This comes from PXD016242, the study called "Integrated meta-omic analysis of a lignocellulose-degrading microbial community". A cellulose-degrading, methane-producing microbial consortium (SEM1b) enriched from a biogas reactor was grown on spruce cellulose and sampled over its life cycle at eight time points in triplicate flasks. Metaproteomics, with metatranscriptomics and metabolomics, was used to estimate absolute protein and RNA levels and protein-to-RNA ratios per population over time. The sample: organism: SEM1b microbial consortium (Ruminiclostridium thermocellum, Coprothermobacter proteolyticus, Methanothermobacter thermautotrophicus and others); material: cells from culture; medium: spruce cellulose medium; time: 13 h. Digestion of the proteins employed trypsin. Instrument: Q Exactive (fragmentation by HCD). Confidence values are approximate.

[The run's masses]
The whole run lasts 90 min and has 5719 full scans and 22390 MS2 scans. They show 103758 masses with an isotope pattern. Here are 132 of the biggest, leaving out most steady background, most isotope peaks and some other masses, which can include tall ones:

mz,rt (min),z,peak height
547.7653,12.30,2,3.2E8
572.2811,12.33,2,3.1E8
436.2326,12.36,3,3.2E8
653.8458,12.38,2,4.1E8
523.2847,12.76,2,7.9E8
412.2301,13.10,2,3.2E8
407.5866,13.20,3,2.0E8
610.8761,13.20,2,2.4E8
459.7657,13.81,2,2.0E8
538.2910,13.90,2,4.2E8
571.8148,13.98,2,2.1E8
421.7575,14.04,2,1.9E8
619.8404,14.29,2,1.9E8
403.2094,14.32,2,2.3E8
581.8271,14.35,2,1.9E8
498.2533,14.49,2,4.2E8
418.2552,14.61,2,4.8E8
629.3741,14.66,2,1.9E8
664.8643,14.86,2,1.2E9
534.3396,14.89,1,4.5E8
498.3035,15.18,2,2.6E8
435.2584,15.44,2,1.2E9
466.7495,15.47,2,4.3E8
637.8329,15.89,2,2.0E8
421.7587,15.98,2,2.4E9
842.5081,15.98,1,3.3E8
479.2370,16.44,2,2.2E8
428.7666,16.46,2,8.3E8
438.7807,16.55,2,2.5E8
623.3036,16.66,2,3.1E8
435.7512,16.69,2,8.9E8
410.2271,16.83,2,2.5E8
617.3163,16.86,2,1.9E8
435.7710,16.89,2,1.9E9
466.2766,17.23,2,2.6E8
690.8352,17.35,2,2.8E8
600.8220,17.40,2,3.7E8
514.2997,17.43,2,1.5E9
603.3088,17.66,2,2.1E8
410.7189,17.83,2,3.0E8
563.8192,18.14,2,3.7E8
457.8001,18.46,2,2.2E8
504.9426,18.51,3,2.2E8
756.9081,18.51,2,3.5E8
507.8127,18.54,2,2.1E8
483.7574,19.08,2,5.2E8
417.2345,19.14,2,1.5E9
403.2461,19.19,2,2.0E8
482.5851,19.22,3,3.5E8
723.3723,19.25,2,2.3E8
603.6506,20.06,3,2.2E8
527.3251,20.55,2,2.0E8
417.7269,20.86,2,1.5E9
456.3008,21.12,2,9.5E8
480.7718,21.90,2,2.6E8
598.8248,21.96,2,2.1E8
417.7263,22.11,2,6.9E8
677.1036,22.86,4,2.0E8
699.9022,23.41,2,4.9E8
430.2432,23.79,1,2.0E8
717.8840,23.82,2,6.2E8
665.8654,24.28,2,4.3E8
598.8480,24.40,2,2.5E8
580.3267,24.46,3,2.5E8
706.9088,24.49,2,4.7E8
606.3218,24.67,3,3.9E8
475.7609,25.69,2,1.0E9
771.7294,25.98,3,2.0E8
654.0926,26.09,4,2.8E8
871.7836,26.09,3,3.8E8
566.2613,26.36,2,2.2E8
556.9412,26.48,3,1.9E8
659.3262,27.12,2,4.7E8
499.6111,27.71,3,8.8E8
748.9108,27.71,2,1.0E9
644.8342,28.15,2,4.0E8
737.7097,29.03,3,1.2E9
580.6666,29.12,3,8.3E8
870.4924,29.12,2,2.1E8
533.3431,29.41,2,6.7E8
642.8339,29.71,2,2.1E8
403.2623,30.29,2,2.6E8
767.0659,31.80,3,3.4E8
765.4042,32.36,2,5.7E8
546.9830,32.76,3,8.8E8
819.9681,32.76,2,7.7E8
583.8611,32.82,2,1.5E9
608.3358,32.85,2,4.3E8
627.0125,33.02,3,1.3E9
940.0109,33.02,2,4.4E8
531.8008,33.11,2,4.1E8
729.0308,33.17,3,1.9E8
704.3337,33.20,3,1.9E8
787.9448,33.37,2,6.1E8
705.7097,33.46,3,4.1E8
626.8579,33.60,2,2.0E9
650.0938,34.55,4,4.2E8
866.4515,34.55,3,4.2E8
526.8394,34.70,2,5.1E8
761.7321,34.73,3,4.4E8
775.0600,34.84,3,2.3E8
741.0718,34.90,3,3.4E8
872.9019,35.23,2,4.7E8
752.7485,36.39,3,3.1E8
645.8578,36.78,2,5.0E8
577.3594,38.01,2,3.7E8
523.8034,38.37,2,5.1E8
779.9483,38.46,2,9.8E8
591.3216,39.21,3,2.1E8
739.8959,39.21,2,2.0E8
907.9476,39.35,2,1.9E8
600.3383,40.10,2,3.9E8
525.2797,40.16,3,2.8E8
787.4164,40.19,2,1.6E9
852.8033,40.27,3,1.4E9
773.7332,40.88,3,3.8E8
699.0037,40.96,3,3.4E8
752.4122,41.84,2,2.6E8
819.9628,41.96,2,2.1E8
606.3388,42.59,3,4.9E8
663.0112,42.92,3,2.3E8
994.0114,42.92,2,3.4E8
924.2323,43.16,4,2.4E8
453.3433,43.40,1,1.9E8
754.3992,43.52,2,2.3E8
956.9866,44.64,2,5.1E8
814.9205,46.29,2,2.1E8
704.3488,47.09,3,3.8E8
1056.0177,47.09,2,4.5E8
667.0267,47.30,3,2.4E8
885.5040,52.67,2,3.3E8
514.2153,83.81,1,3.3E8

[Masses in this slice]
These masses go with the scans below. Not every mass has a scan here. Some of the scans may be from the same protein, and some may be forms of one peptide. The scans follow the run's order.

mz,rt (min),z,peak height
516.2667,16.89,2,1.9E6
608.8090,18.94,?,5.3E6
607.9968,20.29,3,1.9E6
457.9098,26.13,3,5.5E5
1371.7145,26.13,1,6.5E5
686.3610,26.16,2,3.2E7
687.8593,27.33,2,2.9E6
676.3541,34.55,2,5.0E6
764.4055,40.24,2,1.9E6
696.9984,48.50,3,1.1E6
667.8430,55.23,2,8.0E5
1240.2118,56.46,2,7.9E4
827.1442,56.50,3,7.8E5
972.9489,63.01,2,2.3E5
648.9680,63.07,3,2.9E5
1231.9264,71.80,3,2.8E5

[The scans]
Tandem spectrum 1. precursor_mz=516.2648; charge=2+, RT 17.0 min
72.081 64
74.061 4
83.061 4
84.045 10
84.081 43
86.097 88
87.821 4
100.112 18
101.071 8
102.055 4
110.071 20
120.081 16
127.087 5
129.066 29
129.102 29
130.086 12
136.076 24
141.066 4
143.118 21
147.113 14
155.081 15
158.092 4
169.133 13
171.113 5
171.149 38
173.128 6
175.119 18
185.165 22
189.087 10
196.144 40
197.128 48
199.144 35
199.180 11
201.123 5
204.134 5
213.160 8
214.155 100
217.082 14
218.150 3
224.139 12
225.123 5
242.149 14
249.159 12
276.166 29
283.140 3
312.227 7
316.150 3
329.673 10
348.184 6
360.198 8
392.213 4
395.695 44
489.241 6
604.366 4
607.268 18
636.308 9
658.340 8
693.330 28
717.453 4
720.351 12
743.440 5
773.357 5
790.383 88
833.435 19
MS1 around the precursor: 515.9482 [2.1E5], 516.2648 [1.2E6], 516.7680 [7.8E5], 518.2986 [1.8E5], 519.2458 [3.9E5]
Assignments:
y1 +R 175.119
y3 +NA 360.198
y4 +E 489.241
y5 +F 636.308
y6 +G 693.330
y7 +P 790.383
y7(2+) 395.695
b2 +QI 242.149
y1-NH3 158.092
y7-NH3 773.357
b2-H2O 224.139
b2-NH3 225.123
a1 101.071
a2 214.155
imm(E-H2O) 84.045
imm(L/I) 86.097
imm(E) 102.055
imm(F) 120.081
Proposed sequence: QIPGFENAR, probability 90%
Protein: FAD-dependent pyridine nucleotide-disulfide oxidoreductase (TEPIRE1_1469, F4LUX7, Tepidanaerobacter acetatoxydans)

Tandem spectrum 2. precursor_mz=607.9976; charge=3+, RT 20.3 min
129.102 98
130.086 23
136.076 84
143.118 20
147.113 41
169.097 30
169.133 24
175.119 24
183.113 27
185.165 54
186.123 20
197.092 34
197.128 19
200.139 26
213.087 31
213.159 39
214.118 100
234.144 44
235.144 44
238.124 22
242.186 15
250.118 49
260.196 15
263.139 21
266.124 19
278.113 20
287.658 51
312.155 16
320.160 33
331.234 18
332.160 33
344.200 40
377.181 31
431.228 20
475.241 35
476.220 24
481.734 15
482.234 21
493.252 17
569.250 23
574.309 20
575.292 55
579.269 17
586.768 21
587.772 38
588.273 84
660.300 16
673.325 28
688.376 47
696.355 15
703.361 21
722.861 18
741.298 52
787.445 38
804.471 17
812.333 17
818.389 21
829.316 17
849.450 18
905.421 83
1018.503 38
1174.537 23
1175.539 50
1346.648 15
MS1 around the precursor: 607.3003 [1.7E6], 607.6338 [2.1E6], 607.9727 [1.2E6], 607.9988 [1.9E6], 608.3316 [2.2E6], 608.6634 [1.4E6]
Assignments:
y1 +K 147.113
y2 +L 260.196
y3 +A 331.234
y6 +NEE 703.361
y7 +D 818.389
y8 +S 905.421
y9 +I 1018.503
b5 493.252
b8 +VLV 804.471
y1-H2O 129.102
y1-NH3 130.086
y2-H2O 242.186
b5-H2O 475.241
b5-NH3 476.220
b5-H2O(2+) 238.124
b6-H2O 574.309
b6-NH3 575.292
b6-H2O(2+) 287.658
b7-NH3 688.376
b7-H2O(2+) 344.200
b8-NH3 787.445
a2 200.139
internal GAH 266.124
Proposed sequence: QVGAHVLVISDNEEALK, probability 99%
Protein: Glucosamine--fructose-6-phosphate aminotransferase-related protein (COPRO5265_1504, B5Y682, Coprothermobacter proteolyticus)

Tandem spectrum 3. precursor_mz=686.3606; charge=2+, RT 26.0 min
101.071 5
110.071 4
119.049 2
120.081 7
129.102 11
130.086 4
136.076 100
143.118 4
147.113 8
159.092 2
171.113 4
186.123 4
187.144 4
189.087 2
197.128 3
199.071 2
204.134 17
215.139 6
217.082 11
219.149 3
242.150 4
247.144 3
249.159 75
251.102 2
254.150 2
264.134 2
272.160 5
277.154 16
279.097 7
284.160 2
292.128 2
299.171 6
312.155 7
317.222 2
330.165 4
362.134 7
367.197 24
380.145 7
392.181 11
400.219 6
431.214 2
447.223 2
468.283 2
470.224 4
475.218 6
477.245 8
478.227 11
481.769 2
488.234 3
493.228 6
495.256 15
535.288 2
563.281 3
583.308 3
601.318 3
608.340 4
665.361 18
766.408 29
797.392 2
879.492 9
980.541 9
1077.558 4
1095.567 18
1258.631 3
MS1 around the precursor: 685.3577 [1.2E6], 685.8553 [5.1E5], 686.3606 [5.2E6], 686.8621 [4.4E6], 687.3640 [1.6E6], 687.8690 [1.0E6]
Assignments:
y1 +K 147.113
y2 +G 204.134
y3 +Y 367.197
y4 +Q 495.256
y5 +I 608.340
y6 +G 665.361
y7 +T 766.408
y8 +L 879.492
y9 +T 980.541
y10 +D 1095.567
y11 +Y 1258.631
b2 +LY 277.154
b3 +D 392.181
b4 +T 493.228
y1-H2O 129.102
y1-NH3 130.086
y2-H2O 186.123
y4-H2O 477.245
y4-NH3 478.227
y9-H2O(2+) 481.769
y10-H2O 1077.558
b4-H2O 475.218
a2 249.159
internal GI-CO 143.118
internal GI 171.113
internal TL-CO 187.144
internal DT-CO 189.087
internal TL-H2O 197.128
internal DT-H2O 199.071
internal TL 215.139
internal DT 217.082
internal IQ 242.150
internal YD-CO 251.102
internal LTG-H2O 254.150
internal QY-CO 264.134
internal LTG 272.160
internal YD 279.097
internal QY 292.128
internal GIQ 299.171
internal DTL-H2O 312.155
internal DTL 330.165
internal YDT-H2O 362.134
internal YDT 380.145
internal TGIQ 400.219
internal DTLT 431.214
imm(Q) 101.071
imm(Y) 136.076
Proposed sequence: LYDTLTGIQYGK, probability 99%
Protein: Branched-chain-amino-acid aminotransferase (ilvK, L7VNM0, Thermoclostridium stercorarium)

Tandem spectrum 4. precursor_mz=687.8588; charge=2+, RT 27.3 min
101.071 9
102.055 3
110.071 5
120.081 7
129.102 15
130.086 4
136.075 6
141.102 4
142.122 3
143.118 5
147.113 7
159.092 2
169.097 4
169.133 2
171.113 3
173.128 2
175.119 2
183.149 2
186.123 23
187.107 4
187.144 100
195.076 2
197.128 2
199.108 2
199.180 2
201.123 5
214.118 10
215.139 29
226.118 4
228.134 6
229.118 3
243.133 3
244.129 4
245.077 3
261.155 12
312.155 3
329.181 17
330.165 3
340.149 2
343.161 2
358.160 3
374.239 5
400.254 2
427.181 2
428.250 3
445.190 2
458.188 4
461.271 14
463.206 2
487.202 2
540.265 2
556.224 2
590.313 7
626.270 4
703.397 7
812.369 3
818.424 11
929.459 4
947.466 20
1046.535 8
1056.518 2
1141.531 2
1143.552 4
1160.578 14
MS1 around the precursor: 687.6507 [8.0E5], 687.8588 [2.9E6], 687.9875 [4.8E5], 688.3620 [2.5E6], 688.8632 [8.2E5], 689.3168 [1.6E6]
Assignments:
y1 +K 147.113
y2 +N 261.155
y3 +L 374.239
y4 +S 461.271
y5 +E 590.313
y6 +I 703.397
y7 +D 818.424
y8 +E 947.466
y9 +V 1046.535
y10 +N 1160.578
b2 +TL 215.139
b3 +N 329.181
b4 +V 428.250
y1-H2O 129.102
y1-NH3 130.086
y2-NH3 244.129
y8-H2O 929.459
y10-NH3 1143.552
b2-H2O 197.128
b3-NH3 312.155
b5-NH3 540.265
a2 187.144
a4 400.254
internal SL-CO 173.128
internal NV-CO 186.123
internal SL 201.123
internal NV 214.118
internal LN 228.134
internal VE 229.118
internal IE 243.133
internal ED 245.077
internal IES 330.165
internal EDI-H2O 340.149
internal NVE 343.161
internal EDI 358.160
internal DIES 445.190
internal NVED 458.188
internal EDIE 487.202
imm(E) 102.055
Proposed sequence: TLNVEDIESLNK, probability 99%
Protein: Malonyl CoA-acyl carrier protein transacylase (Cthe_0935, A3DDZ0, Acetivibrio thermocellus)

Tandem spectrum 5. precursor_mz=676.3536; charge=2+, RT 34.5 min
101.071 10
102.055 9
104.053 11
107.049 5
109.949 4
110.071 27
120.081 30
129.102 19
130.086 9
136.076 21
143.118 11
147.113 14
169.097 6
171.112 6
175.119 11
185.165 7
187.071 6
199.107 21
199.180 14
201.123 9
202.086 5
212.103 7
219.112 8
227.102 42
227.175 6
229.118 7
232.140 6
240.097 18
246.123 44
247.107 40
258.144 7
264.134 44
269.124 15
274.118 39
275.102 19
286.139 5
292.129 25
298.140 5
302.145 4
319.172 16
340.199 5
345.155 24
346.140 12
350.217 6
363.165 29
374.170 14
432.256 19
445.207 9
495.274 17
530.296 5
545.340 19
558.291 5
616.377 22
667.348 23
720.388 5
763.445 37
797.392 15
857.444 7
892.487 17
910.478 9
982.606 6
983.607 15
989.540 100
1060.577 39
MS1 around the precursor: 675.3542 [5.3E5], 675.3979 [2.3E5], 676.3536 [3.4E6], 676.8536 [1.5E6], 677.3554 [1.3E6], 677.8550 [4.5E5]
Assignments:
y1 +R 175.119
y2 +G 232.140
y3 +S 319.172
y4 +L 432.256
y5 +L 545.340
y6 +A 616.377
y7 +F 763.445
y8 +E 892.487
y9 +P 989.540
y9(2+) 495.274
y10 +A 1060.577
b2 +QY 292.129
b3 +A 363.165
y3-NH3 302.145
b2-H2O 274.118
b2-NH3 275.102
b3-H2O 345.155
b3-NH3 346.140
a1 101.071
a2 264.134
p-H2O(2+) 667.348
internal AP 169.097
internal PE-CO 199.107
internal LL-CO 199.180
internal LS 201.123
internal FA 219.112
internal PE 227.102
internal LL 227.175
internal LSG 258.144
internal APE 298.140
internal PEF 374.170
internal APEF 445.207
internal PEFAL 558.291
imm(E) 102.055
imm(F) 120.081
imm(Y) 136.076
Proposed sequence: QYAPEFALLSGR, probability 99%
Protein: Glucosamine--fructose-6-phosphate aminotransferase-related protein (COPRO5265_1504, B5Y682, Coprothermobacter proteolyticus)

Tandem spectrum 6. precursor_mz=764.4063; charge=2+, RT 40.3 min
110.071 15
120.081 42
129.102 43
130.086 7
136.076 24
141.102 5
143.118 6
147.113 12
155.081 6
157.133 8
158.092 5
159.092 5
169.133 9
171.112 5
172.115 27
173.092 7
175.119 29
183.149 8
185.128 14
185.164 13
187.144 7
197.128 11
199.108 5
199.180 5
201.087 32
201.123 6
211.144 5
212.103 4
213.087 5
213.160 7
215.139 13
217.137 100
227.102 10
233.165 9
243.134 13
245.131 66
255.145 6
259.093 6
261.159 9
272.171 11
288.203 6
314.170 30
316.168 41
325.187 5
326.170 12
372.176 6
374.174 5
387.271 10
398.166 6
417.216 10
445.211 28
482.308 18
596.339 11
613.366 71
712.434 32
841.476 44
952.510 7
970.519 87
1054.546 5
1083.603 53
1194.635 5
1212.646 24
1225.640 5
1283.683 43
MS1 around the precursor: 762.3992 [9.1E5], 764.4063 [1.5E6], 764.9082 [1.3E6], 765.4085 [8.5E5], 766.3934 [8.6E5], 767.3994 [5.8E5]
Assignments:
y1 +R 175.119
y2 +L 288.203
y3 +V 387.271
y5 +PE 613.366
y6 +V 712.434
y7 +E 841.476
y8 +E 970.519
y9 +I 1083.603
y10 +E 1212.646
y11 +A 1283.683
b2 +ML 245.131
b3 +A 316.168
b4 +E 445.211
y1-NH3 158.092
y5-NH3 596.339
y8-H2O 952.510
y10-H2O 1194.635
a2 217.137
a4 417.216
internal LA-CO 157.133
internal VP-CO 169.133
internal AE-CO 173.092
internal LA 185.128
internal VL-CO 185.164
internal VP 197.128
internal PE-CO 199.108
internal AE 201.087
internal VL 213.160
internal EI-CO 215.139
internal PE 227.102
internal EI 243.134
internal EE 259.093
internal LAE 314.170
internal EVP 326.170
internal EIE 372.176
Proposed sequence: MLAEIEEVPEVLR, probability 99%
Protein: Glucosamine--fructose-6-phosphate aminotransferase-related protein (COPRO5265_1504, B5Y682, Coprothermobacter proteolyticus)

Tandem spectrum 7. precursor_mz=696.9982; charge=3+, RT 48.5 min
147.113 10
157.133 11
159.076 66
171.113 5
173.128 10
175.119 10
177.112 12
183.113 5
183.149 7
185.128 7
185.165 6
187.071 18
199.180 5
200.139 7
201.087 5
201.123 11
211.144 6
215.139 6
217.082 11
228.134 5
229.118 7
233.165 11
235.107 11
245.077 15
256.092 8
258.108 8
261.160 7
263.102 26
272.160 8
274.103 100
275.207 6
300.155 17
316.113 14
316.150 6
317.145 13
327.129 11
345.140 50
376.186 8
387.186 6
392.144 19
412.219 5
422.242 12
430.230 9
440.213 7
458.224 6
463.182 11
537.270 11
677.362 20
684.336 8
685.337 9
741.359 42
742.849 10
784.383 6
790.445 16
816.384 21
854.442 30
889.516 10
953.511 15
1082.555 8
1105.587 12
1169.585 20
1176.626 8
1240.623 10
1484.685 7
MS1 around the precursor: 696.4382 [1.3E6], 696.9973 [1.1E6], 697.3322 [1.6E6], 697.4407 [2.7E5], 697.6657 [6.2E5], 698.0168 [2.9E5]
Assignments:
y1 +K 147.113
y2 +K 275.207
y3 +M(ox) 422.242
y4 +D 537.270
y5 +F 684.336
y6 +G 741.359
y7 +L 854.442
y8 +V 953.511
y9 +E 1082.555
y10 +S 1169.585
y11 +A 1240.623
y12(2+) +E 685.337
y13 +D 1484.685
y13(2+) 742.849
y14(2+) +F 816.384
b2 +SA 159.076
b3 +D 274.103
b4 +A 345.140
b5 +I 458.224
y6-CH4SO 677.362
y7-CH4SO 790.445
y8-CH4SO 889.516
y10-CH4SO 1105.587
y11-CH4SO 1176.626
y14-CH4SO(2+) 784.383
b3-H2O 256.092
b4-H2O 327.129
b5-H2O 440.213
a4 317.145
a5 430.230
internal AI-CO 157.133
internal LG 171.113
internal AI 185.128
internal AD 187.071
internal EA 201.087
internal EV-CO 201.123
internal SE 217.082
internal EV 229.118
internal IF-CO 233.165
internal FD-CO 235.107
internal DE 245.077
internal ADA 258.108
internal IF 261.160
internal FD 263.102
internal DAI 300.155
internal DEA 316.113
internal SEV 316.150
internal IFD 376.186
internal ASEV 387.186
internal FDE 392.144
internal FDEA 463.182
Proposed sequence: SADAIFDEASEVLGFDM(ox)KK, probability 99%
Protein: Malonyl CoA-acyl carrier protein transacylase (Cthe_0935, A3DDZ0, Acetivibrio thermocellus)

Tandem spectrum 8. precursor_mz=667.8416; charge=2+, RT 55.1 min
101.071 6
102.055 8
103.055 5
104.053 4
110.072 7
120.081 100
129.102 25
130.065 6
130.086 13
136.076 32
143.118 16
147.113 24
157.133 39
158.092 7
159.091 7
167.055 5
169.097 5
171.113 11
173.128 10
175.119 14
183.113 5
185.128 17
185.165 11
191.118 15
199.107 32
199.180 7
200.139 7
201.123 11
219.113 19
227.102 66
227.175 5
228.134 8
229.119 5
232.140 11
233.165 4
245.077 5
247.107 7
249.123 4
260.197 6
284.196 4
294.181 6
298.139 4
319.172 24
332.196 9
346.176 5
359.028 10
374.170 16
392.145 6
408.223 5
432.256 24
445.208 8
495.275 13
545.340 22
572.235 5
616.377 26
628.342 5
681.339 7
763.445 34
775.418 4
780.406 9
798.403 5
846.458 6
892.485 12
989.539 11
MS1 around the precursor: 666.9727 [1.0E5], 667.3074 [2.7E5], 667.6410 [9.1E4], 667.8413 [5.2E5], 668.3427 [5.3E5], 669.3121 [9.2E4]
Compared with scan 5, the neutral mass is about 17.02 Da lighter. The peaks in common include that scan's y3, y4, y5, y6, y7, y8, y9 and y9(2+).
Assignments:
y1 +R 175.119
y2 +G 232.140
y3 +S 319.172
y4 +L 432.256
y5 +L 545.340
y6 +A 616.377
y7 +F 763.445
y8 +E 892.485
y9 +P 989.539
y9(2+) 495.275
b5 572.235
y1-NH3 158.092
a2 247.107
internal APE 298.139
internal FAL 332.196
internal PEF 374.170
internal APEF 445.208
imm(Q) 101.071
imm(E) 102.055
imm(F) 120.081
imm(Y) 136.076
Proposed sequence: (pyro)-QYAPEFALLSGR, probability 99%
Protein: Glucosamine--fructose-6-phosphate aminotransferase-related protein (COPRO5265_1504, B5Y682, Coprothermobacter proteolyticus)

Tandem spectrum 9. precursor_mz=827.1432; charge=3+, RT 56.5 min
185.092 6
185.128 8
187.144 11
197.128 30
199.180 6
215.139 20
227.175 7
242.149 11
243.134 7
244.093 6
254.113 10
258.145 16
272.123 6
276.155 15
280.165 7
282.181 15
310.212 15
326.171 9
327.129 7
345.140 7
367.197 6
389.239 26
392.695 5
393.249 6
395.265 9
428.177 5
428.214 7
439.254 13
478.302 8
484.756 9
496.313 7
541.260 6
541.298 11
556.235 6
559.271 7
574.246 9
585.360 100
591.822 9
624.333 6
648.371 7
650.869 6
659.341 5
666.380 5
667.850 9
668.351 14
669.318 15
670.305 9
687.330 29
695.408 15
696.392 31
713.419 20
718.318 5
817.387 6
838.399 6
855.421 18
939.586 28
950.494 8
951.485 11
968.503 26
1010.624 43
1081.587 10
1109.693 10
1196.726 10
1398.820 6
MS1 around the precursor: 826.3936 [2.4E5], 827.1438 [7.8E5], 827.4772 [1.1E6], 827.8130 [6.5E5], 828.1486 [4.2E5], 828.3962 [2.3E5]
Assignments:
y2 +EK 276.155
y3 +L 389.239
y5 +PV 585.360
y6 +Q 713.419
y8 +LL 939.586
y9 +A 1010.624
y10 +V 1109.693
y11 +S 1196.726
y13 +TT 1398.820
b2 +IT 215.139
b5 +ENT 559.271
b6 +Q 687.330
b8 +PA 855.421
b9 +I 968.503
b10 +L 1081.587
y2-H2O 258.145
y6-H2O 695.408
y6-NH3 696.392
b2-H2O 197.128
b3-H2O 326.171
b5-H2O 541.260
b6-H2O 669.318
b6-NH3 670.305
b8-NH3 838.399
b9-H2O 950.494
b9-NH3 951.485
a2 187.144
internal AI 185.128
internal IL-CO 199.180
internal IL 227.175
internal LQ 242.149
internal LE 243.134
internal EN 244.093
internal PAI 282.181
internal PVL 310.212
internal TEN-H2O 327.129
internal TEN 345.140
internal PAIL 395.265
internal PVLE 439.254
internal PAILT 496.313
Proposed sequence: ITENTQPAILTTSVALLQPVLEK, probability 99%
Protein: Malonyl CoA-acyl carrier protein transacylase (Cthe_0935, A3DDZ0, Acetivibrio thermocellus)

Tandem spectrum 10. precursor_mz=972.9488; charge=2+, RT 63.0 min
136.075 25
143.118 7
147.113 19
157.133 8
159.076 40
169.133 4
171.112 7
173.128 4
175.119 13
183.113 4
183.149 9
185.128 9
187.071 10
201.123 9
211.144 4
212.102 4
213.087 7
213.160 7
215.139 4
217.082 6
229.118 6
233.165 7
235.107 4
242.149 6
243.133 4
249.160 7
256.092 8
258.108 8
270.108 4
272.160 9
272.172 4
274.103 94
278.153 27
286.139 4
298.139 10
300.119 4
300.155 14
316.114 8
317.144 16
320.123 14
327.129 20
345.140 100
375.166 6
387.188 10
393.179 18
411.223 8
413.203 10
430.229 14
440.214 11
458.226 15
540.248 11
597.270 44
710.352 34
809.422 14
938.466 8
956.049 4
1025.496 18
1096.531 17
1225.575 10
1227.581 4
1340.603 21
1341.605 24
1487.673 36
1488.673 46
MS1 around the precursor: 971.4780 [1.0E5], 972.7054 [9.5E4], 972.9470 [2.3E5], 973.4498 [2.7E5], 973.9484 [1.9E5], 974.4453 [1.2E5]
Against scan 7, the neutral mass is about 144.09 Da lighter. Recurring here: scan 7's b2, b3, b4, b5 and y1. Shifted by that mass: scan 7's y3 to 278.153 (y2 here), y4 to 393.179 (y3 here), y5 to 540.248 (y4 here), y6 to 597.270 (y5 here), y7 to 710.352 (y6 here).
Assignments:
y1 +K 147.113
y2 +M 278.153
y3 +D 393.179
y4 +F 540.248
y5 +G 597.270
y6 +L 710.352
y7 +V 809.422
y8 +E 938.466
y9 +S 1025.496
y10 +A 1096.531
y11 +E 1225.575
y12 +D 1340.603
y13 +F 1487.673
b2 +SA 159.076
b3 +D 274.103
b4 +A 345.140
b5 +I 458.226
y3-H2O 375.166
b3-H2O 256.092
b4-H2O 327.129
b5-H2O 440.214
a4 317.144
a5 430.229
internal LG-CO 143.118
internal AI-CO 157.133
internal LG 171.112
internal AI 185.128
internal AD 187.071
internal EV-CO 201.123
internal VL 213.160
internal SE 217.082
internal EV 229.118
internal ADA 258.108
internal DAI 300.155
internal DEA 316.114
internal GFD 320.123
internal ASEV 387.188
y12 iso1 1341.605
y13 iso1 1488.673
Proposed sequence: SADAIFDEASEVLGFDMK, probability 99%
Protein: Malonyl CoA-acyl carrier protein transacylase (Cthe_0935, A3DDZ0, Acetivibrio thermocellus)

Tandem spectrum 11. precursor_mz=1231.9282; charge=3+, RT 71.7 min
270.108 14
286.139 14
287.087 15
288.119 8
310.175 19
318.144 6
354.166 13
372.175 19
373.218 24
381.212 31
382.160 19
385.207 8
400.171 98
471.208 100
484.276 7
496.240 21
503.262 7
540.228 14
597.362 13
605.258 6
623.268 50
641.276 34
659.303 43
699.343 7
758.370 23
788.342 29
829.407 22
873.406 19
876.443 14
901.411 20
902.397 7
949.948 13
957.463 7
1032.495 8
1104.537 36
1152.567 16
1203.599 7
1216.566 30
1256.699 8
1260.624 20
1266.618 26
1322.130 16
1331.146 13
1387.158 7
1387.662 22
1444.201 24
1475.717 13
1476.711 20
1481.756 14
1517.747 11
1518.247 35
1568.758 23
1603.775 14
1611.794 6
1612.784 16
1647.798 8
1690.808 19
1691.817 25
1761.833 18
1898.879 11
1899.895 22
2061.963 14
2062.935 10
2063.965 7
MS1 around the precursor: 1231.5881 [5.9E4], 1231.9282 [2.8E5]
Assignments: -
Proposed sequence: unknown

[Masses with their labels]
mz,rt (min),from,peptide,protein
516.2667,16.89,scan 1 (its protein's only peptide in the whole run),QIPGFENAR,FAD-dependent pyridine nucleotide-disulfide oxidoreductase (F4LUX7) (rests on one peptide)
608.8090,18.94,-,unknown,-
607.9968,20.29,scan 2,QVGAHVLVISDNEEALK,Glucosamine--fructose-6-phosphate aminotransferase-related protein (B5Y682)
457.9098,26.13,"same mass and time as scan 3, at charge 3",LYDTLTGIQYGK,ilvK
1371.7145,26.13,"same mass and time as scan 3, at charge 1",LYDTLTGIQYGK,ilvK
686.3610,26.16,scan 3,LYDTLTGIQYGK,ilvK
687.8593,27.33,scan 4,TLNVEDIESLNK,Malonyl CoA-acyl carrier protein transacylase (A3DDZ0)
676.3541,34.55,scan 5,QYAPEFALLSGR,Glucosamine--fructose-6-phosphate aminotransferase-related protein (B5Y682)
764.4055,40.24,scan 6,MLAEIEEVPEVLR,Glucosamine--fructose-6-phosphate aminotransferase-related protein (B5Y682)
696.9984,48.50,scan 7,SADAIFDEASEVLGFDM(ox)KK,Malonyl CoA-acyl carrier protein transacylase (A3DDZ0)
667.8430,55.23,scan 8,(pyro)-QYAPEFALLSGR,Glucosamine--fructose-6-phosphate aminotransferase-related protein (B5Y682)
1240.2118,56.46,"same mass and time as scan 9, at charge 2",ITENTQPAILTTSVALLQPVLEK,Malonyl CoA-acyl carrier protein transacylase (A3DDZ0)
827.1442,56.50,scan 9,ITENTQPAILTTSVALLQPVLEK,Malonyl CoA-acyl carrier protein transacylase (A3DDZ0)
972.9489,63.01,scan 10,SADAIFDEASEVLGFDMK,Malonyl CoA-acyl carrier protein transacylase (A3DDZ0)
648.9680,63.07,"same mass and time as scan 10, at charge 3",SADAIFDEASEVLGFDMK,Malonyl CoA-acyl carrier protein transacylase (A3DDZ0)
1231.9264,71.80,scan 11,unknown,-

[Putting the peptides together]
- Scans 2, 5, 6 and 8: 3 peptides of Glucosamine--fructose-6-phosphate aminotransferase-related protein (COPRO5265_1504, B5Y682, Coprothermobacter proteolyticus). These scans cover residues 1-13, 32-43 and 271-287 of its 340 residues.
- Scans 4, 7, 9 and 10: 4 peptides of Malonyl CoA-acyl carrier protein transacylase (Cthe_0935, A3DDZ0, Acetivibrio thermocellus). These scans cover residues 28-46, 58-80 and 293-304 of its 311 residues.